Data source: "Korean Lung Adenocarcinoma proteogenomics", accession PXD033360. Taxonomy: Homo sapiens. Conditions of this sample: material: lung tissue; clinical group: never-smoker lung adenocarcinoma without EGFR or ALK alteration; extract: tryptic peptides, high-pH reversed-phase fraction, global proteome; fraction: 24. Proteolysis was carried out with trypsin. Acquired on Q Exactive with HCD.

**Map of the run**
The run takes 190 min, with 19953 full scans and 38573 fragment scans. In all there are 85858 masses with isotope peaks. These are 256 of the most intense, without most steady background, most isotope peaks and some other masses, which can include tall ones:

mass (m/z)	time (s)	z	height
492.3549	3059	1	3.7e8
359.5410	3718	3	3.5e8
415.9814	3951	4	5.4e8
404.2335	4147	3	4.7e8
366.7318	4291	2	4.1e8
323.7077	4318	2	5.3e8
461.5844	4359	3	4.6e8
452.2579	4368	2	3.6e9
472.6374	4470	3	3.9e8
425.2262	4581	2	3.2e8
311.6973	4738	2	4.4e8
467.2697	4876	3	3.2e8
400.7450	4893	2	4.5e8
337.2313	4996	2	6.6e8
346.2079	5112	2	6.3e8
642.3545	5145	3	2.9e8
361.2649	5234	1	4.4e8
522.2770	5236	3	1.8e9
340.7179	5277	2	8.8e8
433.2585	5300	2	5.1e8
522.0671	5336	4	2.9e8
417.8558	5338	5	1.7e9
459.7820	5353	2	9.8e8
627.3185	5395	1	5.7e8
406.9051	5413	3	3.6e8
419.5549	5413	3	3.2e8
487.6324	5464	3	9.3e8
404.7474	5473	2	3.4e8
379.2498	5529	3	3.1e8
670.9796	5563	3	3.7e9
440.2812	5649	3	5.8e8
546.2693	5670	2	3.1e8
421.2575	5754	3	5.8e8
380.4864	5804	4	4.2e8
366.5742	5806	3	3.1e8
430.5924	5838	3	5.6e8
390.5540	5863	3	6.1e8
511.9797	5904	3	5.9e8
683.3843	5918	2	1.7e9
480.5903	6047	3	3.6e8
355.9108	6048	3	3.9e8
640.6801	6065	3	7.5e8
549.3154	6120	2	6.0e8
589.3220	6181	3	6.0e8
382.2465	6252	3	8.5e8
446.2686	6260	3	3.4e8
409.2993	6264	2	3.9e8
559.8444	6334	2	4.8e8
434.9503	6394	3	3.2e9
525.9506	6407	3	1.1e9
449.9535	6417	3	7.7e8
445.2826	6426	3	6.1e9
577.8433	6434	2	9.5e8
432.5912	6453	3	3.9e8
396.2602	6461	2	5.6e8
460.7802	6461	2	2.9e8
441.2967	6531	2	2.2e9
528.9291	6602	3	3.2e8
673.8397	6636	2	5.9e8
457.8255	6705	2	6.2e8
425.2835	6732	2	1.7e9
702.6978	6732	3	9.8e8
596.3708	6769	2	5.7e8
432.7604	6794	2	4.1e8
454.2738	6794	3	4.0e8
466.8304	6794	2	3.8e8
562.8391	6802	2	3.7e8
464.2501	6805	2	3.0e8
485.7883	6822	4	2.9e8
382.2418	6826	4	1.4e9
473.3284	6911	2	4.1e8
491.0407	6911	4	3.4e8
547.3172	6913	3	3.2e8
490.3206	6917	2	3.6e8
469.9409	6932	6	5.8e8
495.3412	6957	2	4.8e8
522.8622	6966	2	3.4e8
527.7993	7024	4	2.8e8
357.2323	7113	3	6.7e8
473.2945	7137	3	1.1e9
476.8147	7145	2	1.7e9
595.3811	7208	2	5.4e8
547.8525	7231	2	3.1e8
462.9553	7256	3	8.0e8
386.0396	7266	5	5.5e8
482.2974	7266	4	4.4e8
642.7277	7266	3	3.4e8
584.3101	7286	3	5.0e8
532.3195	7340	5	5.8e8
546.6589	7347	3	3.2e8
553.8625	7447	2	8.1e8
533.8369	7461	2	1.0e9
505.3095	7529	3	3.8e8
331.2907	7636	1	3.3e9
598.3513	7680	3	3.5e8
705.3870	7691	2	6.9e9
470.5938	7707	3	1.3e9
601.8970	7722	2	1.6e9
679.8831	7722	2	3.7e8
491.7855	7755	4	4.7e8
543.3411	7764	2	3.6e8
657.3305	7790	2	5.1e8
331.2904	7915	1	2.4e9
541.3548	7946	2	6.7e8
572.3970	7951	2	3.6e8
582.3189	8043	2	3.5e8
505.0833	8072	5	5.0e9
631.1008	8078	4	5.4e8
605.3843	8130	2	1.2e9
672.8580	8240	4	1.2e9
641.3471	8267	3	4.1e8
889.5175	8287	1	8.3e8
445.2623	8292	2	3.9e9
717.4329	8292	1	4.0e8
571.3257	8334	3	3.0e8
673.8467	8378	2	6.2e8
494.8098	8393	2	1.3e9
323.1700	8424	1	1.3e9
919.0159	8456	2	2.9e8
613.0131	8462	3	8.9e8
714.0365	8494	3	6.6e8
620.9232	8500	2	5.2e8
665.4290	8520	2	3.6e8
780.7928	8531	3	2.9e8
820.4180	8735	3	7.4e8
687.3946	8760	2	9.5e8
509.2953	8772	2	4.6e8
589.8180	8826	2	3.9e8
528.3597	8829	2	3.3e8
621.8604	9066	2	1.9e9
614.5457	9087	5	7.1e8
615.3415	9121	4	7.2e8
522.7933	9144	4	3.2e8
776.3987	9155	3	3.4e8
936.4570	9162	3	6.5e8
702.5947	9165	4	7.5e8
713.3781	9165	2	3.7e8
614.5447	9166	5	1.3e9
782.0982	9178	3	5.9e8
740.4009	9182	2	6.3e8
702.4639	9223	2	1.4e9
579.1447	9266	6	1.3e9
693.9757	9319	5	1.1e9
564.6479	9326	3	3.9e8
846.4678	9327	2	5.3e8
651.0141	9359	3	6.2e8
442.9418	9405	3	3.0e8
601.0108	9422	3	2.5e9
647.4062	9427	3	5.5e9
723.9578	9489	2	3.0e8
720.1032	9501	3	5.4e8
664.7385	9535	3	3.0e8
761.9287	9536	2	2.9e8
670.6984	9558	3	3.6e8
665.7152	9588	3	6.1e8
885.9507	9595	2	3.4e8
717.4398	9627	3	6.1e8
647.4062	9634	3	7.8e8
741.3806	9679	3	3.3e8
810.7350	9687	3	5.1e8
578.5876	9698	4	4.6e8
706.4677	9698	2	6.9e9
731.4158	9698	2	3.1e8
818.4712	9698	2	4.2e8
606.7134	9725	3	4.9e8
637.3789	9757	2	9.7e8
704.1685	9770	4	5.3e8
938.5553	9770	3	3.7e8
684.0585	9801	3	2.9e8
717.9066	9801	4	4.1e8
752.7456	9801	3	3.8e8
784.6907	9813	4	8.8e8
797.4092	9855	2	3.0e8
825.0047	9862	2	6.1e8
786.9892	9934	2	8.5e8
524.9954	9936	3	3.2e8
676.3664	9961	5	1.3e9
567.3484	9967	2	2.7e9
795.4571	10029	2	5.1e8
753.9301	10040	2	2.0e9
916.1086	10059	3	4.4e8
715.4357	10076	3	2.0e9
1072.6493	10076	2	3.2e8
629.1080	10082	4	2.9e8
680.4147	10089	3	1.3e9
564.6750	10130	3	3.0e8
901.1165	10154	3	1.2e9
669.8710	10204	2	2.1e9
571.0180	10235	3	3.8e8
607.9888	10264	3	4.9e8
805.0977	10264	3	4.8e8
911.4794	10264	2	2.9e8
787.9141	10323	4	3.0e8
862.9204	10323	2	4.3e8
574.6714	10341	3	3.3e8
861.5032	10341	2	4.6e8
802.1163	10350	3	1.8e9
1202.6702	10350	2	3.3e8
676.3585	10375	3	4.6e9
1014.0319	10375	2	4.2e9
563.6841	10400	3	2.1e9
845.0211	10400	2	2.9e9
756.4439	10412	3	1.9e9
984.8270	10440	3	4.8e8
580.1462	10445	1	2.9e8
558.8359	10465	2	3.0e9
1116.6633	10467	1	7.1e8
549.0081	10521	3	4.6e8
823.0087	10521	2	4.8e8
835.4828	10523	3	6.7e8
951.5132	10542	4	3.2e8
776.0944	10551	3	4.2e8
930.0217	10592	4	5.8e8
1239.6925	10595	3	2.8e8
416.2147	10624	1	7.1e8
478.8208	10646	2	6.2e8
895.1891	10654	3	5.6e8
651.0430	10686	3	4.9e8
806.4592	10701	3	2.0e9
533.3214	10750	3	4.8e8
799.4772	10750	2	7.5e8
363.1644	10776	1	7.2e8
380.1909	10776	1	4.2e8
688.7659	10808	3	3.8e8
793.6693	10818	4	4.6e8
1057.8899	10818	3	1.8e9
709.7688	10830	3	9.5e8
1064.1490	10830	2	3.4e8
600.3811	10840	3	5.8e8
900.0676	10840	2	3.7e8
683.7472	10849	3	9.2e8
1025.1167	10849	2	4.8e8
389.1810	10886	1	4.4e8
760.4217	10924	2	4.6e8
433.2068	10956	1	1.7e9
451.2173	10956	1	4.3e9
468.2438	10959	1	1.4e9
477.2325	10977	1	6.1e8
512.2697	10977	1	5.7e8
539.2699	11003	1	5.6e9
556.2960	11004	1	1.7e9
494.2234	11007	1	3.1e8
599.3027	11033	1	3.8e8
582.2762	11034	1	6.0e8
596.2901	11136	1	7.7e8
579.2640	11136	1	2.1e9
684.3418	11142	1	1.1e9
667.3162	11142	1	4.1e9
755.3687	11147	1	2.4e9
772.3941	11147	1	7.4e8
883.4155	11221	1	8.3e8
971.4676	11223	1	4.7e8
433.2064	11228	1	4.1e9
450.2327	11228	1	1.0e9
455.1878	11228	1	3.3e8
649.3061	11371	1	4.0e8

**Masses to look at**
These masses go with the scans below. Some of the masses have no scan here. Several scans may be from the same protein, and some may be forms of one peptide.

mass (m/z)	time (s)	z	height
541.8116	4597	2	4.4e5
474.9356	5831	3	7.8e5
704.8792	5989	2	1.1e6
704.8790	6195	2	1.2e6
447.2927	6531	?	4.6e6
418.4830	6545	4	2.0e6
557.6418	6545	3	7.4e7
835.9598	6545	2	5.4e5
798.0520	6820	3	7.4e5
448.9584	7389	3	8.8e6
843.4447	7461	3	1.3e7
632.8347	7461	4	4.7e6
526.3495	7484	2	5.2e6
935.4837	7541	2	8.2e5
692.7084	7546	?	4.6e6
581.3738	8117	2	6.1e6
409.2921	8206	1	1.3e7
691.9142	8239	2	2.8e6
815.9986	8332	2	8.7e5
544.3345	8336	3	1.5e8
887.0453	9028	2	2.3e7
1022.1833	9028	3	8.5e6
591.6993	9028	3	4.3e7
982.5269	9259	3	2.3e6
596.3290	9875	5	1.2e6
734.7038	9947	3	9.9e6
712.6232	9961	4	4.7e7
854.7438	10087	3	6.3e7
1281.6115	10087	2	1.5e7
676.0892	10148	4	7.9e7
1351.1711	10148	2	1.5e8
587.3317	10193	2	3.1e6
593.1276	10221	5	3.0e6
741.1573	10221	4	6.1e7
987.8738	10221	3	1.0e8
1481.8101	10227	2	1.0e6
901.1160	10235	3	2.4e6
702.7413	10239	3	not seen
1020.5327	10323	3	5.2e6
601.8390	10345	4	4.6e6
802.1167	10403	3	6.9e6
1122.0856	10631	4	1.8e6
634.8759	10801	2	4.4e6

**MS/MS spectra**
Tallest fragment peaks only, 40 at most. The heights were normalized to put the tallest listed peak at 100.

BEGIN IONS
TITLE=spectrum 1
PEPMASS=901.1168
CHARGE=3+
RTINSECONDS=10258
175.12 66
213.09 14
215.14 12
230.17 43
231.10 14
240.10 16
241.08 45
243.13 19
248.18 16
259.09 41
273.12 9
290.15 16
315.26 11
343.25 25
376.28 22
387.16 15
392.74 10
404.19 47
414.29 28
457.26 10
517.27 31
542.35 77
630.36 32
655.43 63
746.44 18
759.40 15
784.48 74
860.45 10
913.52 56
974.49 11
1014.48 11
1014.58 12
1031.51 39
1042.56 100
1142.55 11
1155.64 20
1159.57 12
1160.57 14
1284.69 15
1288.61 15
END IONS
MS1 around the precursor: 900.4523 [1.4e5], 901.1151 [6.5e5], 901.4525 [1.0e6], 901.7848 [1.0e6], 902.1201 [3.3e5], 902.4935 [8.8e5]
Call: [TMT6plex]-IAQLEEELEEEQGNTELINDR
ID confidence: 99%
From: Myosin-9 (MYH9, P35579)
Fragment annotation:
175.12 → y1
213.09 → TE-18 internal
215.14 → LE-28 internal
230.17 → whole tag
231.10 → TE internal
241.08 → EE-18 internal
243.13 → LE internal
259.09 → EE internal
273.12 → y2-17
290.15 → y2
315.26 → a1
343.25 → b1
387.16 → y3-17
404.19 → y3
414.29 → b2
457.26 → TELI internal
517.27 → y4
542.35 → b3
630.36 → y5
655.43 → b4
759.40 → y6
784.48 → b5
860.45 → y7
913.52 → b6
974.49 → y8
1014.48 → y9-17
1031.51 → y9
1042.56 → b7
1142.55 → y10-17
1155.64 → b8
1159.57 → y10
1160.57 → y10 isotope
1284.69 → b9
1288.61 → y11

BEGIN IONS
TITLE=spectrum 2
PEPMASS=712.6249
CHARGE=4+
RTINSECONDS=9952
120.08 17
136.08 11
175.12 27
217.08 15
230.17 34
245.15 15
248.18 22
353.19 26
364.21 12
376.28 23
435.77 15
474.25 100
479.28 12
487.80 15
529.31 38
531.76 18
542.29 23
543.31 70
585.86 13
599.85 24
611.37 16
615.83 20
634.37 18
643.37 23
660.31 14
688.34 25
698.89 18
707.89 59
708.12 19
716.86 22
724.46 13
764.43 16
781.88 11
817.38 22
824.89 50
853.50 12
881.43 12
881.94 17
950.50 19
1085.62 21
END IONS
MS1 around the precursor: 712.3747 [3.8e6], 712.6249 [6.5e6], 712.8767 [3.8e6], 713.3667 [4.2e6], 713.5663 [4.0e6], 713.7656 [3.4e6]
Call: [TMT6plex]-IRELESQISELQEDLESERASR with an M+1 precursor
ID confidence: 99%
From: Myosin-9 (MYH9, P35579)
Fragment annotation:
175.12 → y1
217.08 → ES internal
230.17 → whole tag
245.15 → y4^2+
353.19 → y6^2+
435.77 → b5^2+
474.25 → y8^2+
479.28 → b6^2+
531.76 → y9^2+
543.31 → b7^2+
599.85 → b8^2+
611.37 → b3-17
634.37 → b9-18^2+
643.37 → b9^2+
660.31 → y11^2+
688.34 → y6-17
698.89 → b10-18^2+
707.89 → b10^2+
708.12 → prec-17^4+
716.86 → y12^2+
724.46 → b4-17
764.43 → b11^2+
817.38 → y7-17
824.89 → y14^2+
853.50 → b5-17
881.43 → y15^2+
881.94 → y15^2+ isotope
950.50 → b14^2+
1085.62 → b7

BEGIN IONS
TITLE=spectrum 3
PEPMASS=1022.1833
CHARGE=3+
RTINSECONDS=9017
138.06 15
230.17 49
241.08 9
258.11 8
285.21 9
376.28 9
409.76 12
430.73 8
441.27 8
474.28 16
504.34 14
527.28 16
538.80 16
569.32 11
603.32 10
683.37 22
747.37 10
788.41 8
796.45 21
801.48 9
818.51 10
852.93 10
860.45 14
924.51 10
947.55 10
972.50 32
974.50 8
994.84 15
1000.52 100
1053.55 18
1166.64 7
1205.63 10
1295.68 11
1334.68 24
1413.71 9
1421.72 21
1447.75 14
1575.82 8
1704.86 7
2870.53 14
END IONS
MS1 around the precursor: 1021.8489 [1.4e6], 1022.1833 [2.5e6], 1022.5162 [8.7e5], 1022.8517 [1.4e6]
Call: [TMT6plex]-M[Oxidation]QQNIQELEEQLEEEESARQK[TMT6plex] with an M+1 precursor
ID confidence: 99%
From: Myosin-9 (MYH9, P35579)
Fragment annotation:
230.17 → whole tag
376.28 → y1
409.76 → y5^2+
441.27 → b2-64
474.28 → y6^2+
504.34 → y2
538.80 → y7^2+
569.32 → b3-64
603.32 → y8^2+
683.37 → b4-64
747.37 → b4
788.41 → y11^2+
796.45 → b5-64
801.48 → y5-17
818.51 → y5
852.93 → y12^2+
860.45 → b5
924.51 → b6-64
947.55 → y6
1000.52 → prec-64^3+
1053.55 → b7-64
1166.64 → b8-64
1205.63 → y8
1295.68 → b9-64
1334.68 → y9
1447.75 → y10
1575.82 → y11
1704.86 → y12

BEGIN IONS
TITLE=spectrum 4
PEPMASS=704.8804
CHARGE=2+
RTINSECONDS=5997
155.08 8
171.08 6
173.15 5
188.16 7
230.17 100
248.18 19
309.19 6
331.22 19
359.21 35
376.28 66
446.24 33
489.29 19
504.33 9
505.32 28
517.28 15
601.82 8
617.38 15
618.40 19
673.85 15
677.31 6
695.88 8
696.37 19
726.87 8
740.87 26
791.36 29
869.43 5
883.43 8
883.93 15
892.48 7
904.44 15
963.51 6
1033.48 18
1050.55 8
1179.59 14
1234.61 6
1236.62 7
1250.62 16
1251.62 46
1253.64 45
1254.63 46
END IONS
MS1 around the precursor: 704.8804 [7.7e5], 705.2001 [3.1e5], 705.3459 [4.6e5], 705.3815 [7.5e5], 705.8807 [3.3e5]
Call: [TMT6plex]-Q[Deamidated]SAC[Carbamidomethyl]NLEK[TMT6plex]
ID confidence: 99%
From: Myosin-9 (MYH9, P35579)
Fragment annotation:
230.17 → whole tag
331.22 → a1
359.21 → b1
376.28 → y1
446.24 → b2
489.29 → a3
505.32 → y2
517.28 → b3
618.40 → y3
677.31 → b4
695.88 → prec-18^2+
696.37 → prec-17^2+
791.36 → b5
892.48 → y5
904.44 → b6
963.51 → y6
1033.48 → b7
1050.55 → y7

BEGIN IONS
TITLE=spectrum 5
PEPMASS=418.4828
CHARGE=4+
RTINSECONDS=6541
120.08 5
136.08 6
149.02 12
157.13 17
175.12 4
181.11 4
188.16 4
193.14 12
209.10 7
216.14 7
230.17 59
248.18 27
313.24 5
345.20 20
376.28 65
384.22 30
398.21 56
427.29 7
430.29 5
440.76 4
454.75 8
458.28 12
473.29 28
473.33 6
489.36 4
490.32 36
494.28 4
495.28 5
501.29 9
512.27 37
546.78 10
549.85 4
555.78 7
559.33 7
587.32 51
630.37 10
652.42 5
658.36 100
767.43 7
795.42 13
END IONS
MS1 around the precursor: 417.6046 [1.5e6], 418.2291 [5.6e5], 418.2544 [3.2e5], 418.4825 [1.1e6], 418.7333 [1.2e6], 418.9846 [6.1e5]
Call: [TMT6plex]-DLEAHIDSANK[TMT6plex]
ID confidence: 99%
From: Myosin-9 (MYH9, P35579)
Fragment annotation:
181.11 → AH-28 internal
209.10 → AH internal
230.17 → whole tag
345.20 → b1
376.28 → y1
398.21 → b5^2+
430.29 → a2
454.75 → b6^2+
458.28 → b2
473.29 → y2-17
490.32 → y2
512.27 → b7^2+
546.78 → b8-18^2+
555.78 → b8^2+
559.33 → a3
587.32 → b3
630.37 → a4
658.36 → b4
767.43 → a5
795.42 → b5

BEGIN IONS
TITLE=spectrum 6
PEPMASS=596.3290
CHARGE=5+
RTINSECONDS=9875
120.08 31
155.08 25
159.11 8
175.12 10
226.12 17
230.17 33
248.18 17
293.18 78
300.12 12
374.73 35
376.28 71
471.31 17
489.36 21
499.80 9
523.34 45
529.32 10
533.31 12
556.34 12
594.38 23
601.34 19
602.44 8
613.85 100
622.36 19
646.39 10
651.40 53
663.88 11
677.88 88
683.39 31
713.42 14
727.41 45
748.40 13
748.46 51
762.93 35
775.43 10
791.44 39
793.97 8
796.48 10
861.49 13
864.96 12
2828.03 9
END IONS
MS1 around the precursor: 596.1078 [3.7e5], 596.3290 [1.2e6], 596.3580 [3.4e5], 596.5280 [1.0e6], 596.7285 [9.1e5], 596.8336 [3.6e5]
Call: [TMT6plex]-DVDRIIGLDQVAGM[Oxidation]SETALPGAFK[TMT6plex]
ID confidence: 99%
From: Myosin-9 (MYH9, P35579)
Fragment annotation:
120.08 → immonium F
155.08 → PG internal
226.12 → PGA internal
230.17 → whole tag
374.73 → y5^2+
376.28 → y1
499.80 → b7^2+
523.34 → y2
556.34 → b8^2+
594.38 → y3
613.85 → b9^2+
651.40 → y4
677.88 → b10^2+
727.41 → b11^2+
748.46 → y5
762.93 → b12^2+
791.44 → b13^2+
864.96 → b14^2+

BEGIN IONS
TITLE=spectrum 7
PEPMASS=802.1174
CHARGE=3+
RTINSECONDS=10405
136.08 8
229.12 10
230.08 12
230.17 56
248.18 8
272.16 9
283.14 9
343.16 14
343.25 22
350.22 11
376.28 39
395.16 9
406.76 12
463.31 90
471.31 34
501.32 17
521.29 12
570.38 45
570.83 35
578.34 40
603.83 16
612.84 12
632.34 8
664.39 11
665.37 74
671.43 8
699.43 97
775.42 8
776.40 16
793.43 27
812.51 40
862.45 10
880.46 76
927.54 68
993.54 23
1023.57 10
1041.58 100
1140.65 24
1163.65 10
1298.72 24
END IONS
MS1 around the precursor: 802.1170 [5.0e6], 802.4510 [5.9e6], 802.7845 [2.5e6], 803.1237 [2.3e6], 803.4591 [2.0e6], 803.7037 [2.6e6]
Call: [TMT6plex]-LQVELDNVTGLLSQSDSK[TMT6plex]
ID confidence: 99%
From: Myosin-9 (MYH9, P35579)
Fragment annotation:
229.12 → VE internal
230.08 → DN internal
230.17 → whole tag
272.16 → TGL internal
343.16 → LDN internal
343.25 → b1
376.28 → y1
463.31 → y2
471.31 → b2
570.38 → b3
578.34 → y3
665.37 → y4
671.43 → a4
699.43 → b4
775.42 → y5-18
776.40 → y5-17
793.43 → y5
812.51 → b5
862.45 → y6-18
880.46 → y6
927.54 → b6
993.54 → y7
1023.57 → b7-18
1041.58 → b7
1140.65 → b8
1163.65 → y9
1298.72 → b10

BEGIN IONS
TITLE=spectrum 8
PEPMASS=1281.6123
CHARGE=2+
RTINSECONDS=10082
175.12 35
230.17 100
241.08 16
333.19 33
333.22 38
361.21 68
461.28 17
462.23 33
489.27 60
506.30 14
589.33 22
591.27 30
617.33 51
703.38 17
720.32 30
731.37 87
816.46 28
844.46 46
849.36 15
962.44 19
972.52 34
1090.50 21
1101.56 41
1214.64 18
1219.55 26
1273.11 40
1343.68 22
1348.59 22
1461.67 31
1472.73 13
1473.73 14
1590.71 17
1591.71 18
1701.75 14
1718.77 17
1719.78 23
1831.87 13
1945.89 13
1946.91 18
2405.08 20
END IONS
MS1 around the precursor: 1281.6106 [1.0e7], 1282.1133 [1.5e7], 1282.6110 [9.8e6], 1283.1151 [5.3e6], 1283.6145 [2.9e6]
Call: [TMT6plex]-MQQNIQELEEQLEEEESAR
ID confidence: 99%
From: Myosin-9 (MYH9, P35579)
Fragment annotation:
175.12 → y1
230.17 → whole tag
333.19 → y3
333.22 → a1
361.21 → b1
461.28 → a2
462.23 → y4
489.27 → b2
589.33 → a3
591.27 → y5
617.33 → b3
703.38 → a4
720.32 → y6
731.37 → b4
816.46 → a5
844.46 → b5
849.36 → y7
962.44 → y8
972.52 → b6
1090.50 → y9
1101.56 → b7
1214.64 → b8
1219.55 → y10
1273.11 → prec-17^2+
1343.68 → b9
1348.59 → y11
1461.67 → y12
1472.73 → b10
1473.73 → b10 isotope
1590.71 → y13
1591.71 → y13 isotope
1701.75 → y14-17
1718.77 → y14
1719.78 → y14 isotope
1831.87 → y15
1945.89 → y16
1946.91 → y16 isotope

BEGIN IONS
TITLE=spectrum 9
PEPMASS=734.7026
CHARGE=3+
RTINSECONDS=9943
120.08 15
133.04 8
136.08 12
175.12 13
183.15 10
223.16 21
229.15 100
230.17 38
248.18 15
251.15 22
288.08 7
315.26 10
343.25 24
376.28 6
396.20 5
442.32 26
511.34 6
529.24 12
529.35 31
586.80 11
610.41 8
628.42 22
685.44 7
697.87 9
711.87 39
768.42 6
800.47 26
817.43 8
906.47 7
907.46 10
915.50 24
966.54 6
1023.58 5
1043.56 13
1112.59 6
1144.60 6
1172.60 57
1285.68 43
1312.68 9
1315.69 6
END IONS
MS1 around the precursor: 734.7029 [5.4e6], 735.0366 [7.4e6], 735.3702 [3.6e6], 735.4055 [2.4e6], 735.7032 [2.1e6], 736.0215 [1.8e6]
Call: [TMT6plex]-IVSVGDDQEIHIYDC[Carbamidomethyl]PI
ID confidence: 99%
From: Superkiller complex protein 8 (SKIC8, Q9GZS3)
Fragment annotation:
133.04 → immonium C(cam)
136.08 → immonium Y
223.16 → IH-28 internal
229.15 → y2
230.17 → whole tag
251.15 → IH internal
288.08 → GDD internal
315.26 → a1
343.25 → b1
442.32 → b2
511.34 → b3-18
529.24 → HIYD internal
529.35 → b3
610.41 → b4-18
628.42 → b4
685.44 → b5
711.87 → b11^2+
768.42 → b12^2+
800.47 → b6
907.46 → b14^2+
915.50 → b7
1043.56 → b8
1144.60 → a9
1172.60 → b9
1285.68 → b10

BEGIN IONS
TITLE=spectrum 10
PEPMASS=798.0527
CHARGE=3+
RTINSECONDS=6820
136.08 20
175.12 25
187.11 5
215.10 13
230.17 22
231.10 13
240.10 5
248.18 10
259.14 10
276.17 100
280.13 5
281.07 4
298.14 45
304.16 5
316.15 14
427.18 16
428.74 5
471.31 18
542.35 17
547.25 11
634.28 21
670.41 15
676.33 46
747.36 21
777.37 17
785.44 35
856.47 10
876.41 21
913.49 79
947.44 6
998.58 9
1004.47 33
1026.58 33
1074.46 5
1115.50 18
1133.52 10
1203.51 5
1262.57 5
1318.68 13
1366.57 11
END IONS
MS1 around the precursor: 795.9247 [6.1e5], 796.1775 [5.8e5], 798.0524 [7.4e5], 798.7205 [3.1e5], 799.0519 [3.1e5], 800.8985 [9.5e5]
Call: [TMT6plex]-LQAQDAGIYEC[Carbamidomethyl]HTPSTDTR
ID confidence: 99%
From: Immunoglobulin superfamily member 8 (IGSF8, Q969P0)
Fragment annotation:
136.08 → immonium Y
175.12 → y1
230.17 → whole tag
259.14 → y2-17
276.17 → y2
471.31 → b2
542.35 → b3
670.41 → b4
676.33 → y6
777.37 → y7
785.44 → b5
856.47 → b6
913.49 → b7
998.58 → a8
1026.58 → b8
1074.46 → y9
1203.51 → y10
1318.68 → b10
1366.57 → y11

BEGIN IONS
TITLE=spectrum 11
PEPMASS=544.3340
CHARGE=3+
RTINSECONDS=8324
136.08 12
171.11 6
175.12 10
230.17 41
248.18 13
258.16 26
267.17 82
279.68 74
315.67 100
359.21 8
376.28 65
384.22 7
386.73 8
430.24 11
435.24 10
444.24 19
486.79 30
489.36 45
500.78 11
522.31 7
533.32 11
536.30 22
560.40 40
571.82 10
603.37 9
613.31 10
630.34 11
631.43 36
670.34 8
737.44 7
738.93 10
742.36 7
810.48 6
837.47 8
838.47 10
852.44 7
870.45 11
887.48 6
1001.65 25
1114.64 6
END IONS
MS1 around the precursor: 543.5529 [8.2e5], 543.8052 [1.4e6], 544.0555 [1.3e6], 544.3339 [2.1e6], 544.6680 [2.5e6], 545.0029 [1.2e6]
Call: [TMT6plex]-ERN[Deamidated]GLSLAALK[TMT6plex]
ID confidence: 99%
From: Histone H1.5 (H1-5, P16401)
Fragment annotation:
171.11 → GL internal
230.17 → whole tag
258.16 → b2^2+
315.67 → b3^2+
359.21 → b1
376.28 → y1
435.24 → b6-18^2+
444.24 → b6^2+
489.36 → y2
500.78 → b7^2+
536.30 → b8^2+
560.40 → y3
571.82 → b9^2+
613.31 → b3-17
630.34 → b3
631.43 → y4
670.34 → b4-17
870.45 → b6-17
887.48 → b6
1001.65 → y8

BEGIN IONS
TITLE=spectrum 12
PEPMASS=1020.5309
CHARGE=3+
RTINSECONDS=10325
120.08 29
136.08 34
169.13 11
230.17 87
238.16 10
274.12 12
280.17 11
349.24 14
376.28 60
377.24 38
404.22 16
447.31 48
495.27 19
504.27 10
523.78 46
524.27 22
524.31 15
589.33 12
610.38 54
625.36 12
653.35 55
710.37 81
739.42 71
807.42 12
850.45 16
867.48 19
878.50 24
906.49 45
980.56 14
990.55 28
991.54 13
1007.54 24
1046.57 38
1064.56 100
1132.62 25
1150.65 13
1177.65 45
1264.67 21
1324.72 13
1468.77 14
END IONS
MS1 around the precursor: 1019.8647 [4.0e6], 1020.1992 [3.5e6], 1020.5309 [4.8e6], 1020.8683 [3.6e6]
Call: [TMT6plex]-FFEGPVTGIFSGYVNSM[Oxidation]LQEYAK[TMT6plex] with an M+1 precursor
ID confidence: 98%
From: Exportin-2 (CSE1L, P55060)
Fragment annotation:
120.08 → immonium F
136.08 → immonium Y
230.17 → whole tag
349.24 → a1
376.28 → y1
377.24 → b1
447.31 → y2
524.31 → b2
610.38 → y3
625.36 → a3
653.35 → b3
710.37 → b4
739.42 → y4
807.42 → b5
850.45 → y5-17
867.48 → y5
878.50 → a6
906.49 → b6
980.56 → y6
1007.54 → b7
1064.56 → b8
1177.65 → b9
1264.67 → y9-64
1324.72 → b10
1468.77 → b12

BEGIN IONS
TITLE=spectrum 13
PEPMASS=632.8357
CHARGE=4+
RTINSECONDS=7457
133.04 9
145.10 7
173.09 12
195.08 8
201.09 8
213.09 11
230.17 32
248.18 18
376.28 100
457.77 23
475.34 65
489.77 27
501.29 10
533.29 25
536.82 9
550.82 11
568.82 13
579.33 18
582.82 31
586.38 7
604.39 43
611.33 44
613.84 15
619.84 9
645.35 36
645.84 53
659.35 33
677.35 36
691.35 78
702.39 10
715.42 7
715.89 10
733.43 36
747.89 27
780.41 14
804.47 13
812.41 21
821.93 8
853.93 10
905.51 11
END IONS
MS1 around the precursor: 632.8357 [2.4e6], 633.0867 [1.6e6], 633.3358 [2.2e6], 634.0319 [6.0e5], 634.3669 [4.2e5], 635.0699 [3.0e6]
Call: [TMT6plex]-K[TMT6plex]M[Oxidation]EDSVGC[Carbamidomethyl]LETAEEVK[TMT6plex]
ID confidence: 99%
From: Myosin-9 (MYH9, P35579)
Fragment annotation:
133.04 → immonium C(cam)
145.10 → TA-28 internal
173.09 → TA internal
201.09 → AE internal
230.17 → whole tag
376.28 → y1
475.34 → y2
489.77 → b4^2+
533.29 → b5^2+
582.82 → b6^2+
586.38 → y3-18
604.39 → y3
611.33 → b7^2+
691.35 → b8^2+
715.42 → y4-18
733.43 → y4
747.89 → b9^2+
804.47 → y5
812.41 → b10^2+
853.93 → b11-18^2+
905.51 → y6

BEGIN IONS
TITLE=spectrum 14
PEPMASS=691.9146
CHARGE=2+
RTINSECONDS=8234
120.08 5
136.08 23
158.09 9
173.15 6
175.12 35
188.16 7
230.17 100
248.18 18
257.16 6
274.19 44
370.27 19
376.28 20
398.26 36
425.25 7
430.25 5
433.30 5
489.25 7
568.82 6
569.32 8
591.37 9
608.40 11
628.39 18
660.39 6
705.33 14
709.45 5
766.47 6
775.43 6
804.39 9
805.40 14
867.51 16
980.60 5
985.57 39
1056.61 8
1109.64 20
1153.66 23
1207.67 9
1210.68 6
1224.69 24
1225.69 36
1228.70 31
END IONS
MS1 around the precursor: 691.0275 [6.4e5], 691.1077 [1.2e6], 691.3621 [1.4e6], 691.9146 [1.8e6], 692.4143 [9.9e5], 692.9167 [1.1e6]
Call: [TMT6plex]-PAPLTGTLEVR
ID confidence: 99%
From: Serine/threonine-protein kinase N1 (PKN1, Q16512)
Fragment annotation:
158.09 → y1-17
175.12 → y1
230.17 → whole tag
257.16 → y2-17
274.19 → y2
370.27 → a2
398.26 → b2
608.40 → b4
709.45 → b5
766.47 → b6
775.43 → y7
867.51 → b7
980.60 → b8
985.57 → y9
1056.61 → y10
1109.64 → b9

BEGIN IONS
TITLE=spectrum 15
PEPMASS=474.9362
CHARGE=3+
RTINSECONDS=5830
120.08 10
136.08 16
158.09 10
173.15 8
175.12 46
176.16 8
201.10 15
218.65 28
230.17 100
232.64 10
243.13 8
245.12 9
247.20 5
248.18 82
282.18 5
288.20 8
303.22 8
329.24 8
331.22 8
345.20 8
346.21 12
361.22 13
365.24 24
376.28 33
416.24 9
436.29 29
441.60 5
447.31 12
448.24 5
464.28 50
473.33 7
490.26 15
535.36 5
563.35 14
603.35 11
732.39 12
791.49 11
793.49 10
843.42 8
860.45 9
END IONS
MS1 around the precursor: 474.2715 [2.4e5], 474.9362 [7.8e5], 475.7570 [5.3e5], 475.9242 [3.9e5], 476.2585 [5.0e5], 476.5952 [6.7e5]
Call: [TMT6plex]-PHVQEIEVSR
ID confidence: 99%
From: Plasminogen (PLG, P00747)
Fragment annotation:
158.09 → y1-17
175.12 → y1
230.17 → whole tag
232.64 → b2^2+
245.12 → y2-17
282.18 → b3^2+
346.21 → b4^2+
361.22 → y3
436.29 → a2
464.28 → b2
490.26 → y4
535.36 → a3
563.35 → b3
603.35 → y5
732.39 → y6
843.42 → y7-17
860.45 → y7

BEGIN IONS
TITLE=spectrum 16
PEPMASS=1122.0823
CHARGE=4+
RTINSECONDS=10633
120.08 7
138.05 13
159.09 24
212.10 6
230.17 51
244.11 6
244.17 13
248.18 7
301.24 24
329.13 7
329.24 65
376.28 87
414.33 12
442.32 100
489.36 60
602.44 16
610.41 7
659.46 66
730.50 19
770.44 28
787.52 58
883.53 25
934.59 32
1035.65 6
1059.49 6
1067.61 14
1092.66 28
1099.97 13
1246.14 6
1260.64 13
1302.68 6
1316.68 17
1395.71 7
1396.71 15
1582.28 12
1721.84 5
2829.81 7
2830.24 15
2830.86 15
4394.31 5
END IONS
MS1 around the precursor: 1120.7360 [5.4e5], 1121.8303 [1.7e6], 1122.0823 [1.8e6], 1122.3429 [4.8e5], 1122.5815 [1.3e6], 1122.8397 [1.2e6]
Call: [TMT6plex]-VIPAC[Carbamidomethyl]LPSPNYVVADRTEC[Carbamidomethyl]FITGWGETQGTFGAGLLK[TMT6plex] with an M+2 precursor
ID confidence: 40%
Next best: [TMT6plex]-VIPAC[Carbamidomethyl]LPSPN[Deamidated]YVVADRTEC[Carbamidomethyl]FITGWGETQGTFGAGLLK[TMT6plex] with an M+1 precursor 30%; [TMT6plex]-VIPAC[Carbamidomethyl]LPSPNYVVADRTEC[Carbamidomethyl]FITGWGETQ[Deamidated]GTFGAGLLK[TMT6plex] with an M+1 precursor 20%
From: Plasminogen (PLG, P00747)
Fragment annotation, taking the likeliest candidate:
120.08 → immonium F
159.09 → immonium W
212.10 → PN internal
230.17 → whole tag
244.11 → GW internal
301.24 → a1
329.13 → PAC[Carbamidomethyl] internal
329.24 → b1
376.28 → y1
414.33 → a2
442.32 → b2
489.36 → y2
602.44 → y3
610.41 → b4
659.46 → y4
730.50 → y5
770.44 → b5
787.52 → y6
883.53 → b6
934.59 → y7
1035.65 → y8
1067.61 → b8
1092.66 → y9
1316.68 → b21^2+
1395.71 → b23^2+

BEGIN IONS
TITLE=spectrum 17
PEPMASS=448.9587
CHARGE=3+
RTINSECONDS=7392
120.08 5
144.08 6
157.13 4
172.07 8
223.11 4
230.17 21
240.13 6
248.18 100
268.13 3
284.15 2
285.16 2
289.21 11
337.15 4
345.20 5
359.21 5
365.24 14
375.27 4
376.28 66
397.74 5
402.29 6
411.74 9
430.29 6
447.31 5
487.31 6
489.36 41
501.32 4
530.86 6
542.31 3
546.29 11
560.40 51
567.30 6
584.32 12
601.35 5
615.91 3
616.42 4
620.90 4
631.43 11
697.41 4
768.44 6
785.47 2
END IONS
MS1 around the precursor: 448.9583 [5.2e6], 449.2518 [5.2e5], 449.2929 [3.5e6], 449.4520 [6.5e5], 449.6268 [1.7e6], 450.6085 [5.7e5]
Compared with scan 11, the neutral mass is about 286.13 Da lighter. Shared peaks include that scan's y1, y2, y3 and y4. Shifted by that mass: scan 11's b6 to 601.35 (b4 here).
Call: [TMT6plex]-NGLSLAALK[TMT6plex]
ID confidence: 99%
From: Histone H1.5 (H1-5, P16401)
Fragment annotation:
230.17 → whole tag
376.28 → y1
489.36 → y2
560.40 → y3
584.32 → b4-17
601.35 → b4
631.43 → y4
697.41 → b5-17
768.44 → b6-17
785.47 → b6

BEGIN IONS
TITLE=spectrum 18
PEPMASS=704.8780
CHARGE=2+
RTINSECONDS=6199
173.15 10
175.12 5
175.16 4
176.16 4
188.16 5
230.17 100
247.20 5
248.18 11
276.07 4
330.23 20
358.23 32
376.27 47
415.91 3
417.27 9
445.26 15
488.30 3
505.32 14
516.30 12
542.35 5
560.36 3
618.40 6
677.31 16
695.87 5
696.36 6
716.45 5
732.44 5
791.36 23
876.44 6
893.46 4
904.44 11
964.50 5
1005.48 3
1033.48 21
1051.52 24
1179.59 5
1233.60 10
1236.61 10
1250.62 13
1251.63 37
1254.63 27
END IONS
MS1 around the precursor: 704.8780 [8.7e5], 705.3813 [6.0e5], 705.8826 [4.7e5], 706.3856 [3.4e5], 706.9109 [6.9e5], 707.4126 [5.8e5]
The same precursor as scan 4, but 3 min later. A modification may sit on another residue here, which would move the fragments between the two sites. The peaks in common include scan 4's b5, b6, b7, y1, y2 and y3.
Call: [TMT6plex]-QSAC[Carbamidomethyl]N[Deamidated]LEK[TMT6plex]
ID confidence: 98%
From: Myosin-9 (MYH9, P35579)
Fragment annotation:
230.17 → whole tag
276.07 → C[Carbamidomethyl]N[Deamidated] internal
330.23 → a1
358.23 → b1
376.27 → y1
417.27 → a2
445.26 → b2
488.30 → a3
505.32 → y2
516.30 → b3
618.40 → y3
695.87 → prec-18^2+
696.36 → prec-17^2+
791.36 → b5
876.44 → a6
893.46 → y5
904.44 → b6
964.50 → y6
1033.48 → b7
1051.52 → y7

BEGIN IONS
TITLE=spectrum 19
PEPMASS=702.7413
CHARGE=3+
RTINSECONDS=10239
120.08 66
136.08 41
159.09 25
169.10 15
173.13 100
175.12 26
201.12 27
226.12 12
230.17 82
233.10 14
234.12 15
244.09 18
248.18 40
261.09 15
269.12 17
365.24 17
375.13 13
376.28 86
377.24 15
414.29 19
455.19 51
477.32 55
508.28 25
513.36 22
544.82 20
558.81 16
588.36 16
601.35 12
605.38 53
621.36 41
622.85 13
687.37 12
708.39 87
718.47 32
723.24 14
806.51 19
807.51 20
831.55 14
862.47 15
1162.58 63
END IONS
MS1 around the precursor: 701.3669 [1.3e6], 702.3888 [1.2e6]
Call: [TMT6plex]-FMLSPGNADILIQTK[TMT6plex]
ID confidence: 99%
From: Inositol 1,4,5-trisphosphate-gated calcium channel ITPR2 (ITPR2, Q14571)
Fragment annotation:
120.08 → immonium F
173.13 → LS-28 internal
201.12 → LS internal
230.17 → whole tag
269.12 → PGN internal
376.28 → y1
377.24 → b1
455.19 → PGNAD internal
477.32 → y2
508.28 → b2
588.36 → y3-17
605.38 → y3
621.36 → b3
708.39 → b4
718.47 → y4
831.55 → y5
862.47 → b6
1162.58 → b9

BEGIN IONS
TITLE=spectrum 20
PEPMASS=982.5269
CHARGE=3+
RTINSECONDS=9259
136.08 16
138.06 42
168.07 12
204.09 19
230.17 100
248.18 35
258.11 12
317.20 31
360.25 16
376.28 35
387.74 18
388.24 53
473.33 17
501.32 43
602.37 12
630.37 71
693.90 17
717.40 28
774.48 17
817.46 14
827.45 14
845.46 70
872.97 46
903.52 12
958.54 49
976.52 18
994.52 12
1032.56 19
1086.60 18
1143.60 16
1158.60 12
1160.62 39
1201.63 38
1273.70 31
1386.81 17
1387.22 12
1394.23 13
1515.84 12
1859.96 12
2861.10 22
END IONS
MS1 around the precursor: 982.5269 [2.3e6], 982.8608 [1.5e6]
Call: [TMT6plex]-SALESQLQDTQELLQEENRQK[TMT6plex]
ID confidence: 99%
From: Myosin-9 (MYH9, P35579)
Fragment annotation:
230.17 → whole tag
258.11 → QE internal
317.20 → b1
360.25 → a2
376.28 → y1
387.74 → y4^2+
388.24 → b2
473.33 → a3
501.32 → b3
602.37 → a4
630.37 → b4
693.90 → y9^2+
717.40 → b5
774.48 → y4
817.46 → a6
827.45 → b6-18
845.46 → b6
872.97 → y12^2+
903.52 → y5
958.54 → b7
976.52 → prec-18^3+
994.52 → y14^2+
1032.56 → y6
1086.60 → b8
1143.60 → y7-17
1158.60 → y17^2+
1160.62 → y7
1201.63 → b9
1273.70 → y8
1515.84 → y10
1859.96 → y13

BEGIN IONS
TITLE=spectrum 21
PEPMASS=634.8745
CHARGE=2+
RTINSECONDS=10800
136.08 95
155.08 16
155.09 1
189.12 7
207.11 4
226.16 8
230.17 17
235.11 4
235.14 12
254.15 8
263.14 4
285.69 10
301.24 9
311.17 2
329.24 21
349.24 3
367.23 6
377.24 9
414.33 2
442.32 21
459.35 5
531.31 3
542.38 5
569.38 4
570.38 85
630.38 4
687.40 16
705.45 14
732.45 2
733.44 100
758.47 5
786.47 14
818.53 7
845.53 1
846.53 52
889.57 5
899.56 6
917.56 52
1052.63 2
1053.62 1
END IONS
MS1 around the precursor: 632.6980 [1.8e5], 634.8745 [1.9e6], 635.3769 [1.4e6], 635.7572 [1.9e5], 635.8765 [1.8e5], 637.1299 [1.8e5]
Call: [TMT6plex]-VIQYLAYVA
ID confidence: 99%
From: Myosin-9 (MYH9, P35579)
Fragment annotation:
136.08 → immonium Y
189.12 → y2
207.11 → AY-28 internal
230.17 → whole tag
235.11 → AY internal
235.14 → YV-28 internal
263.14 → YV internal
301.24 → a1
329.24 → b1
414.33 → a2
442.32 → b2
542.38 → a3
570.38 → b3
705.45 → a4
733.44 → b4
818.53 → a5
846.53 → b5
889.57 → a6
899.56 → b6-18
917.56 → b6

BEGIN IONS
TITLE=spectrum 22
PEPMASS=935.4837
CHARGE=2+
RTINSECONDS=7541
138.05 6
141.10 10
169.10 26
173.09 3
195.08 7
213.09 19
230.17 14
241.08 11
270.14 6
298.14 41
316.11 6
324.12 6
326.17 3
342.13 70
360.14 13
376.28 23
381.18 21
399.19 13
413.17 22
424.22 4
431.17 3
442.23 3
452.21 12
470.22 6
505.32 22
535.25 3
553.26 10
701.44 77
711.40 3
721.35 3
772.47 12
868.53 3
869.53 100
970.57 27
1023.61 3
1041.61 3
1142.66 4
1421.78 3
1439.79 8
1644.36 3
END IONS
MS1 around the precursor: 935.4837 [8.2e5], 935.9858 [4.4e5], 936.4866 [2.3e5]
Call: [Acetyl]-SETAPAETATPAPVEK[TMT6plex]
ID confidence: 99%
From: Histone H1.5 (H1-5, P16401)
Fragment annotation:
141.10 → AP-28 internal
169.10 → AP internal
173.09 → TA internal
230.17 → whole tag
241.08 → b2-18
270.14 → TAP internal
298.14 → PAE internal
326.17 → PVE internal
342.13 → b3-18
360.14 → b3
376.28 → y1
399.19 → ETAP internal
413.17 → b4-18
431.17 → b4
470.22 → PAETA internal
505.32 → y2
701.44 → y4
711.40 → y12-18^2+
772.47 → y5
869.53 → y6
970.57 → y7
1023.61 → y8-18
1041.61 → y8
1142.66 → y9
1421.78 → y12-18
1439.79 → y12

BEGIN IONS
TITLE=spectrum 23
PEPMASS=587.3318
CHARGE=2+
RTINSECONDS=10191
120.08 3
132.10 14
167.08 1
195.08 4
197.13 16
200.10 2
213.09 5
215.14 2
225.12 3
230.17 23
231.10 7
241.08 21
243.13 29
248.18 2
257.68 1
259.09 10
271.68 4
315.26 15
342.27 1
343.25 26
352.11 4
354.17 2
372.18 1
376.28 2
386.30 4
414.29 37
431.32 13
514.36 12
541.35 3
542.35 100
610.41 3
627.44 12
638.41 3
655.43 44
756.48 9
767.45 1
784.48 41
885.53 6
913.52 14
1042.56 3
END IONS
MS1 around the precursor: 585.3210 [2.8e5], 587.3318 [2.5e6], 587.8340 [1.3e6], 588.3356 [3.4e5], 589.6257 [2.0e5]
Against scan 1, the neutral mass is about 1527.68 Da lighter. Recurring here: that scan's b1, b2, b3, b4, b5, b6 and b7.
Call: [TMT6plex]-IAQLEEEL
ID confidence: 99%
From: Myosin-9 (MYH9, P35579) (or a close relative)
Fragment annotation:
132.10 → y1
200.10 → AQ internal
230.17 → whole tag
231.10 → EE-28 internal
241.08 → EE-18 internal
243.13 → y2-18
259.09 → EE internal
315.26 → a1
343.25 → b1
372.18 → y3-18
386.30 → a2
414.29 → b2
514.36 → a3
542.35 → b3
627.44 → a4
638.41 → b4-17
655.43 → b4
756.48 → a5
767.45 → b5-17
784.48 → b5
885.53 → a6
913.52 → b6
1042.56 → b7

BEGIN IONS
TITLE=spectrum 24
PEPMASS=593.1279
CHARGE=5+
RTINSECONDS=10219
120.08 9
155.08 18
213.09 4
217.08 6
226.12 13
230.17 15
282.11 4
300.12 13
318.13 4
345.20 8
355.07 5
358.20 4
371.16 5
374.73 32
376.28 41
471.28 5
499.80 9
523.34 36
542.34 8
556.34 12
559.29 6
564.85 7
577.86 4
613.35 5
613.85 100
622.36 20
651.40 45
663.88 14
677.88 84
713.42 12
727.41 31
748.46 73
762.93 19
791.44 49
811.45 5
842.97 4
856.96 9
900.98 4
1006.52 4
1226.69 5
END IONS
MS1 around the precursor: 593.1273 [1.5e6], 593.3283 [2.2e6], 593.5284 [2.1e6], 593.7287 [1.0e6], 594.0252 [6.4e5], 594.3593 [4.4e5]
Compared with scan 6, this peptide measures about 16.01 Da lighter. The peaks in common include that scan's b11^2+, b12^2+, b13^2+, y1, y2, y4, y5 and y5^2+. Moved by the same mass, divided by the ion's charge: scan 6's b14^2+ to 856.96.
Call: [TMT6plex]-DVDRIIGLDQVAGMSETALPGAFK[TMT6plex]
ID confidence: 99%
From: Myosin-9 (MYH9, P35579)
Fragment annotation:
120.08 → immonium F
155.08 → PG internal
217.08 → SE internal
226.12 → PGA internal
230.17 → whole tag
300.12 → SET-18 internal
318.13 → SET internal
345.20 → b1
358.20 → b4^2+
374.73 → y5^2+
376.28 → y1
471.28 → b6^2+
499.80 → b7^2+
523.34 → y2
556.34 → b8^2+
559.29 → b3
613.85 → b9^2+
651.40 → y4
677.88 → b10^2+
727.41 → b11^2+
748.46 → y5
762.93 → b12^2+
791.44 → b13^2+
811.45 → b5-17
856.96 → b14^2+
1006.52 → b17-18^2+
1226.69 → b9

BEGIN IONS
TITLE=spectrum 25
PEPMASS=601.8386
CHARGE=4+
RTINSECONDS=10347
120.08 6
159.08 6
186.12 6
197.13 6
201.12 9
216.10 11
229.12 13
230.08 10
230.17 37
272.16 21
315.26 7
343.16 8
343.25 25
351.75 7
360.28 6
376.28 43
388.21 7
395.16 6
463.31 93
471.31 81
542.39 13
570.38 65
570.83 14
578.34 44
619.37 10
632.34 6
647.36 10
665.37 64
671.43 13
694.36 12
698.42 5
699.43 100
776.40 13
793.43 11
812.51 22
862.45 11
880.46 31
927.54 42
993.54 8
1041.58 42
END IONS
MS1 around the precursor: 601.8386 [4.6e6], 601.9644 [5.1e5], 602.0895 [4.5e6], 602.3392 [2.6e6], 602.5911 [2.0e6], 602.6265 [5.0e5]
Same neutral mass as scan 7, at another charge. Shared peaks include that scan's b7, y1, y2, y3, y4, y5, y6 and y7.
Call: [TMT6plex]-LQVELDNVTGLLSQSDSK[TMT6plex]
ID confidence: 99%
From: Myosin-9 (MYH9, P35579)
Fragment annotation:
159.08 → TG internal
201.12 → VT internal
216.10 → SQ internal
229.12 → VE internal
230.08 → DN internal
230.17 → whole tag
272.16 → TGL internal
315.26 → a1
343.16 → LDN internal
343.25 → b1
376.28 → y1
388.21 → y5-18^2+
463.31 → y2
471.31 → b2
542.39 → a3
570.38 → b3
578.34 → y3
647.36 → y4-18
665.37 → y4
671.43 → a4
699.43 → b4
776.40 → y5-17
793.43 → y5
812.51 → b5
862.45 → y6-18
880.46 → y6
927.54 → b6
993.54 → y7
1041.58 → b7

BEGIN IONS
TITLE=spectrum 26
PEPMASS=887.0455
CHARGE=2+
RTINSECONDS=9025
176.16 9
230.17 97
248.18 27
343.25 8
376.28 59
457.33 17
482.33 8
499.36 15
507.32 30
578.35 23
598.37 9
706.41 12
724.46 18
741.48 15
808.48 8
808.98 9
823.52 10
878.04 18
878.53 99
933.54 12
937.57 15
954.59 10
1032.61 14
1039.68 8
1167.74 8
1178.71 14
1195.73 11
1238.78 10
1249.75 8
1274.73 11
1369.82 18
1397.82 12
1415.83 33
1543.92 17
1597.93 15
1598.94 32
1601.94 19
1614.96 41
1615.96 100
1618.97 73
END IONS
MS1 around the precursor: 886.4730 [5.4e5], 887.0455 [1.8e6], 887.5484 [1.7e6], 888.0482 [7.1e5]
Call: [TMT6plex]-LRLEVNLQAMK[TMT6plex]
ID confidence: 99%
From: Myosin-9 (MYH9, P35579)
Fragment annotation:
230.17 → whole tag
343.25 → b1
376.28 → y1
482.33 → b2-17
499.36 → b2
507.32 → y2
578.35 → y3
598.37 → b8^2+
706.41 → y4
724.46 → b4-17
741.48 → b4
823.52 → b5-17
878.04 → prec-18^2+
878.53 → prec-17^2+
933.54 → y6
937.57 → b6-17
954.59 → b6
1032.61 → y7
1167.74 → a8
1178.71 → b8-17
1195.73 → b8
1249.75 → b9-17
1274.73 → y9
1369.82 → a10
1397.82 → b10

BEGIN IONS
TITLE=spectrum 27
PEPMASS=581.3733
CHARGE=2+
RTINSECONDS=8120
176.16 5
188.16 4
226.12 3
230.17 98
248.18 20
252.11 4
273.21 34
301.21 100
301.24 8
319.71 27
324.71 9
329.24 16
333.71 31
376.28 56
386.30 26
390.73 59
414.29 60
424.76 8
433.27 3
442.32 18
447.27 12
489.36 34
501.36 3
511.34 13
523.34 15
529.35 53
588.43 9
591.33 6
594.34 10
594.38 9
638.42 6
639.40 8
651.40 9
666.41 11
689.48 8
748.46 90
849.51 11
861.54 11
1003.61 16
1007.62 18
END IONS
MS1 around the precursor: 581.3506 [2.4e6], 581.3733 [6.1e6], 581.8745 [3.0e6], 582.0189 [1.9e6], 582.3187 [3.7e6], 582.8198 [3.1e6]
Compared with scan 24, the neutral mass is about 1799.87 Da lighter. The peaks in common include scan 24's y1, y2, y4 and y5.
Call: [TMT6plex]-ALPGAFK[TMT6plex]
ID confidence: 99%
From: Myosin-9 (MYH9, P35579)
Fragment annotation:
226.12 → PGA internal
230.17 → whole tag
273.21 → a1
301.21 → b1
376.28 → y1
386.30 → a2
414.29 → b2
511.34 → b3
523.34 → y2
594.38 → y3
639.40 → b5
651.40 → y4
748.46 → y5
861.54 → y6

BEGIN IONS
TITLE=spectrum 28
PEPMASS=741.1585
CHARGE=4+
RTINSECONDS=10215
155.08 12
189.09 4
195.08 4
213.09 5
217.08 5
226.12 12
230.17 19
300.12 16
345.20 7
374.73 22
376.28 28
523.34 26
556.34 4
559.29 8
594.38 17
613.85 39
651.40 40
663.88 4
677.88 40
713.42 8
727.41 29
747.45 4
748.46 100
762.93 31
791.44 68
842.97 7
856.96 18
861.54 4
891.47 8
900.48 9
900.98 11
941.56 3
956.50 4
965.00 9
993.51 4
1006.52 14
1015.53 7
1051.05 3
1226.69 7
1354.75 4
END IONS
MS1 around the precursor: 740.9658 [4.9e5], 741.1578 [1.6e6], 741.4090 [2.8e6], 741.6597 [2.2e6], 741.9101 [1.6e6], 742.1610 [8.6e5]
The same neutral mass as scan 24, in a different charge state and at about the same time. Shared peaks include scan 24's b12^2+, b13^2+, b14^2+, y1, y2, y4, y5 and y5^2+.
Call: [TMT6plex]-DVDRIIGLDQVAGMSETALPGAFK[TMT6plex]
ID confidence: 99%
From: Myosin-9 (MYH9, P35579)
Fragment annotation:
155.08 → PG internal
189.09 → SE-28 internal
217.08 → SE internal
226.12 → PGA internal
230.17 → whole tag
345.20 → b1
374.73 → y5^2+
376.28 → y1
523.34 → y2
556.34 → b8^2+
559.29 → b3
594.38 → y3
613.85 → b9^2+
651.40 → y4
677.88 → b10^2+
727.41 → b11^2+
748.46 → y5
762.93 → b12^2+
791.44 → b13^2+
856.96 → b14^2+
861.54 → y6
891.47 → b15-18^2+
900.48 → b15^2+
900.98 → b15^2+ isotope
941.56 → b6
956.50 → b16-17^2+
965.00 → b16^2+
1006.52 → b17-18^2+
1015.53 → b17^2+
1051.05 → b18^2+
1226.69 → b9
1354.75 → b10

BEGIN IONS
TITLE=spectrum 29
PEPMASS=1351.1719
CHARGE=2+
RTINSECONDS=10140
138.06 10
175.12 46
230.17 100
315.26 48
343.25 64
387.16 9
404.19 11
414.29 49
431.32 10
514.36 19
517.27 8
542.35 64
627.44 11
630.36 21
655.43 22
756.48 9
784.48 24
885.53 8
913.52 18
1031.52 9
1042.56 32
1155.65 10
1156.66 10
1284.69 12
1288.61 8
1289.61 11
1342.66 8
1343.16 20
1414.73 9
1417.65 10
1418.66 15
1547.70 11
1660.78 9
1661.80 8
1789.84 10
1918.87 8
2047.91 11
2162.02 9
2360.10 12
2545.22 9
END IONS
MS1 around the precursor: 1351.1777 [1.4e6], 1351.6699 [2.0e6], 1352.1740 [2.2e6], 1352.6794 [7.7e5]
The same neutral mass as scan 1, in a different charge state, but 2 min earlier. The peaks in common include scan 1's b8, b9, y1, y3, y4, y5, y9 and y11.
Call: [TMT6plex]-IAQLEEELEEEQGNTELINDR
ID confidence: 99%
From: Myosin-9 (MYH9, P35579)
Fragment annotation:
175.12 → y1
230.17 → whole tag
315.26 → a1
343.25 → b1
387.16 → y3-17
404.19 → y3
414.29 → b2
514.36 → a3
517.27 → y4
542.35 → b3
627.44 → a4
630.36 → y5
655.43 → b4
756.48 → a5
784.48 → b5
885.53 → a6
913.52 → b6
1031.52 → y9
1042.56 → b7
1155.65 → b8
1156.66 → b8 isotope
1284.69 → b9
1288.61 → y11
1289.61 → y11 isotope
1342.66 → prec-17^2+
1343.16 → prec-17^2+ isotope
1417.65 → y12
1418.66 → y12 isotope

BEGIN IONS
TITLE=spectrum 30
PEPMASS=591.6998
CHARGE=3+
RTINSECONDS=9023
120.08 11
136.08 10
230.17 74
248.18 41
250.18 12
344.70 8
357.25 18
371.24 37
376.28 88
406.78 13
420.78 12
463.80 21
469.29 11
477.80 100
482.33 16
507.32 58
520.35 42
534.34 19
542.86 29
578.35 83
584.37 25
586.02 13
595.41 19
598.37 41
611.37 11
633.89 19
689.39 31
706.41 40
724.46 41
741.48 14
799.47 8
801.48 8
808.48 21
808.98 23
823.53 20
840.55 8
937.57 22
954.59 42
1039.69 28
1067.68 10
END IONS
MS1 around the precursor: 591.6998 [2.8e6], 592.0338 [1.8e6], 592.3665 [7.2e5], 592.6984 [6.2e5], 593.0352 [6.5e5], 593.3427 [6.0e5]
The same neutral mass as scan 26, at another charge and at about the same time. Shared peaks include that scan's b4, b6, b8^2+, y1, y2, y3 and y4.
Call: [TMT6plex]-LRLEVNLQAMK[TMT6plex]
ID confidence: 99%
From: Myosin-9 (MYH9, P35579)
Fragment annotation:
230.17 → whole tag
250.18 → b2^2+
371.24 → b4^2+
376.28 → y1
420.78 → b5^2+
469.29 → b6-17^2+
477.80 → b6^2+
482.33 → b2-17
507.32 → y2
534.34 → b7^2+
578.35 → y3
586.02 → prec-17^3+
595.41 → b3-17
598.37 → b8^2+
633.89 → b9^2+
689.39 → y4-17
706.41 → y4
724.46 → b4-17
741.48 → b4
823.53 → b5-17
840.55 → b5
937.57 → b6-17
954.59 → b6
1039.69 → a7
1067.68 → b7

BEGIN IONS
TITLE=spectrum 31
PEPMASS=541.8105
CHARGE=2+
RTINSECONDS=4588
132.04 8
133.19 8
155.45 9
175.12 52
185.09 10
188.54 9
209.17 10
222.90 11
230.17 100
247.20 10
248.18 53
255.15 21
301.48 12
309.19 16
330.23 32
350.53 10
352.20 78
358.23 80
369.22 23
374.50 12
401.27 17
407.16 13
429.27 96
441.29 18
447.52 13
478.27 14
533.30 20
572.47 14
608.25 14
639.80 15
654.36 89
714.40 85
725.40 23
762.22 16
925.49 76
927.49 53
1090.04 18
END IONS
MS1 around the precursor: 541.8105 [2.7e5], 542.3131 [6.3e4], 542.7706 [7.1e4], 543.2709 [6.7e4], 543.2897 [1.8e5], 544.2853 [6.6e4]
Call: [TMT6plex]-QAPTSPPR
ID confidence: 90%
From: Immunoglobulin superfamily member 8 (IGSF8, Q969P0)
Fragment annotation:
175.12 → y1
185.09 → SP internal
230.17 → whole tag
255.15 → y2-17
330.23 → a1
352.20 → y3-17
358.23 → b1
369.22 → y3
401.27 → a2
429.27 → b2
533.30 → prec-17^2+
654.36 → y6
714.40 → b5
725.40 → y7

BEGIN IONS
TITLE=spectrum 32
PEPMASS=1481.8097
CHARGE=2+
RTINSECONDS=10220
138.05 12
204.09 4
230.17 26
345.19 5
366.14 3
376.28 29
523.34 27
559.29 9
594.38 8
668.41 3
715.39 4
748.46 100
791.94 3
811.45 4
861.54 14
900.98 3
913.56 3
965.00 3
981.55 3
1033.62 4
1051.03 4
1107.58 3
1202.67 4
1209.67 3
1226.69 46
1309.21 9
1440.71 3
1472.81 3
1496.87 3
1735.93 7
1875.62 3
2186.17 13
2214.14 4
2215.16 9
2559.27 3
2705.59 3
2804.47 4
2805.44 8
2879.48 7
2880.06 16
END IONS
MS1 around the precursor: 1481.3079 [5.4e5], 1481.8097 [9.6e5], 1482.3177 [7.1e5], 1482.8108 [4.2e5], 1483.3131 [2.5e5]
Call: [TMT6plex]-DVDRIIGLDQVAGMSETALPGAFK[TMT6plex] with an M+1 precursor
ID confidence: 90%
From: Myosin-9 (MYH9, P35579)
Fragment annotation:
230.17 → whole tag
345.19 → b1
376.28 → y1
523.34 → y2
559.29 → b3
594.38 → y3
715.39 → b4
748.46 → y5
811.45 → b5-17
861.54 → y6
965.00 → b16^2+
981.55 → b7-17
1033.62 → y8
1051.03 → b18^2+
1107.58 → b19^2+
1209.67 → b9-17
1226.69 → b9
1309.21 → y23^2+
1472.81 → prec-17^2+
1735.93 → y15

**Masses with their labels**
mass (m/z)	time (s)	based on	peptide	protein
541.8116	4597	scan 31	[TMT6plex]-QAPTSPPR	IGSF8
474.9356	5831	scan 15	[TMT6plex]-PHVQEIEVSR	PLG
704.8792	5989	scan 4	[TMT6plex]-Q[Deamidated]SAC[Carbamidomethyl]NLEK[TMT6plex]	MYH9
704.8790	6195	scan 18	[TMT6plex]-QSAC[Carbamidomethyl]N[Deamidated]LEK[TMT6plex]	MYH9
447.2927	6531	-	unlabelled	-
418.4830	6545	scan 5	[TMT6plex]-DLEAHIDSANK[TMT6plex]	MYH9
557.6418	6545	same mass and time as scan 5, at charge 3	[TMT6plex]-DLEAHIDSANK[TMT6plex]	MYH9
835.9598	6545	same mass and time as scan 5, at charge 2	[TMT6plex]-DLEAHIDSANK[TMT6plex]	MYH9
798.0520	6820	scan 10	[TMT6plex]-LQAQDAGIYEC[Carbamidomethyl]HTPSTDTR	IGSF8
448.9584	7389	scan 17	[TMT6plex]-NGLSLAALK[TMT6plex]	H1-5
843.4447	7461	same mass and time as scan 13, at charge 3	[TMT6plex]-K[TMT6plex]M[Oxidation]EDSVGC[Carbamidomethyl]LETAEEVK[TMT6plex]	MYH9
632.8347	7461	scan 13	[TMT6plex]-K[TMT6plex]M[Oxidation]EDSVGC[Carbamidomethyl]LETAEEVK[TMT6plex]	MYH9
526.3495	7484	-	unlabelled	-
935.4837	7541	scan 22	[Acetyl]-SETAPAETATPAPVEK[TMT6plex]	H1-5
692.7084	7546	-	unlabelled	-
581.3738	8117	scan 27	[TMT6plex]-ALPGAFK[TMT6plex]	MYH9
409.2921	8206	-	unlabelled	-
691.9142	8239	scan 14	[TMT6plex]-PAPLTGTLEVR	PKN1
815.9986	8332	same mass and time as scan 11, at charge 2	[TMT6plex]-ERN[Deamidated]GLSLAALK[TMT6plex]	H1-5
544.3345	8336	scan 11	[TMT6plex]-ERN[Deamidated]GLSLAALK[TMT6plex]	H1-5
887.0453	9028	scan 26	[TMT6plex]-LRLEVNLQAMK[TMT6plex]	MYH9
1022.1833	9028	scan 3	[TMT6plex]-M[Oxidation]QQNIQELEEQLEEEESARQK[TMT6plex] with an M+1 precursor	MYH9
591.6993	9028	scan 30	[TMT6plex]-LRLEVNLQAMK[TMT6plex]	MYH9
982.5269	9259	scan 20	[TMT6plex]-SALESQLQDTQELLQEENRQK[TMT6plex]	MYH9
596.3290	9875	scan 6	[TMT6plex]-DVDRIIGLDQVAGM[Oxidation]SETALPGAFK[TMT6plex]	MYH9
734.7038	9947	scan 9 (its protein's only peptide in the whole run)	[TMT6plex]-IVSVGDDQEIHIYDC[Carbamidomethyl]PI	SKIC8 (rests on one peptide)
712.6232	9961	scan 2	[TMT6plex]-IRELESQISELQEDLESERASR with an M+1 precursor	MYH9
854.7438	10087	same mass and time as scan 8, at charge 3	[TMT6plex]-MQQNIQELEEQLEEEESAR	MYH9
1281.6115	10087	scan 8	[TMT6plex]-MQQNIQELEEQLEEEESAR	MYH9
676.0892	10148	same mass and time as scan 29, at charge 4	[TMT6plex]-IAQLEEELEEEQGNTELINDR	MYH9
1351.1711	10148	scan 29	[TMT6plex]-IAQLEEELEEEQGNTELINDR	MYH9
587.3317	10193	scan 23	[TMT6plex]-IAQLEEEL	MYH9 (or a close relative)
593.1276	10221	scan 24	[TMT6plex]-DVDRIIGLDQVAGMSETALPGAFK[TMT6plex]	MYH9
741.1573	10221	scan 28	[TMT6plex]-DVDRIIGLDQVAGMSETALPGAFK[TMT6plex]	MYH9
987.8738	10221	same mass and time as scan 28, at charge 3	[TMT6plex]-DVDRIIGLDQVAGMSETALPGAFK[TMT6plex]	MYH9
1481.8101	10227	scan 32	[TMT6plex]-DVDRIIGLDQVAGMSETALPGAFK[TMT6plex] with an M+1 precursor	MYH9
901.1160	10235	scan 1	[TMT6plex]-IAQLEEELEEEQGNTELINDR	MYH9
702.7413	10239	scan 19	[TMT6plex]-FMLSPGNADILIQTK[TMT6plex]	ITPR2
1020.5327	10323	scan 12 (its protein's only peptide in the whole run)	[TMT6plex]-FFEGPVTGIFSGYVNSM[Oxidation]LQEYAK[TMT6plex] with an M+1 precursor	CSE1L (rests on one peptide)
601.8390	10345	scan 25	[TMT6plex]-LQVELDNVTGLLSQSDSK[TMT6plex]	MYH9
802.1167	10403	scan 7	[TMT6plex]-LQVELDNVTGLLSQSDSK[TMT6plex]	MYH9
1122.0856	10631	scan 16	[TMT6plex]-VIPAC[Carbamidomethyl]LPSPNYVVADRTEC[Carbamidomethyl]FITGWGETQGTFGAGLLK[TMT6plex] with an M+2 precursor (uncertain)	PLG
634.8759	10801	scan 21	[TMT6plex]-VIQYLAYVA	MYH9

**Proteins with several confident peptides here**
- Scans 1, 2, 3, 4, 5, 6, 7, 8, 13, 18, 20, 21, 23, 24, 25, 26, 27, 28, 29, 30 and 32: 14 peptides of Myosin-9 (MYH9, P35579). These scans cover residues 187-195, 614-637, 941-961, 1106-1127, 1278-1295, 1304-1324, 1372-1387, 1434-1441, 1556-1566, 1621-1631 and 1731-1751 of its 1960 residues. 1 of the peptides could also come from a close relative.
- Scans 10 and 31: 2 peptides of Immunoglobulin superfamily member 8 (IGSF8, Q969P0). These scans cover residues 117-135 and 166-173 of its 613 residues.
- Scans 11, 17 and 22: 3 peptides of Histone H1.5 (H1-5, P16401). These scans cover residues 2-17 and 56-66 of its 226 residues.
- Scans 15 and 16: 2 peptides of Plasminogen (PLG, P00747). These scans cover residues 647-656 and 681-717 of its 810 residues.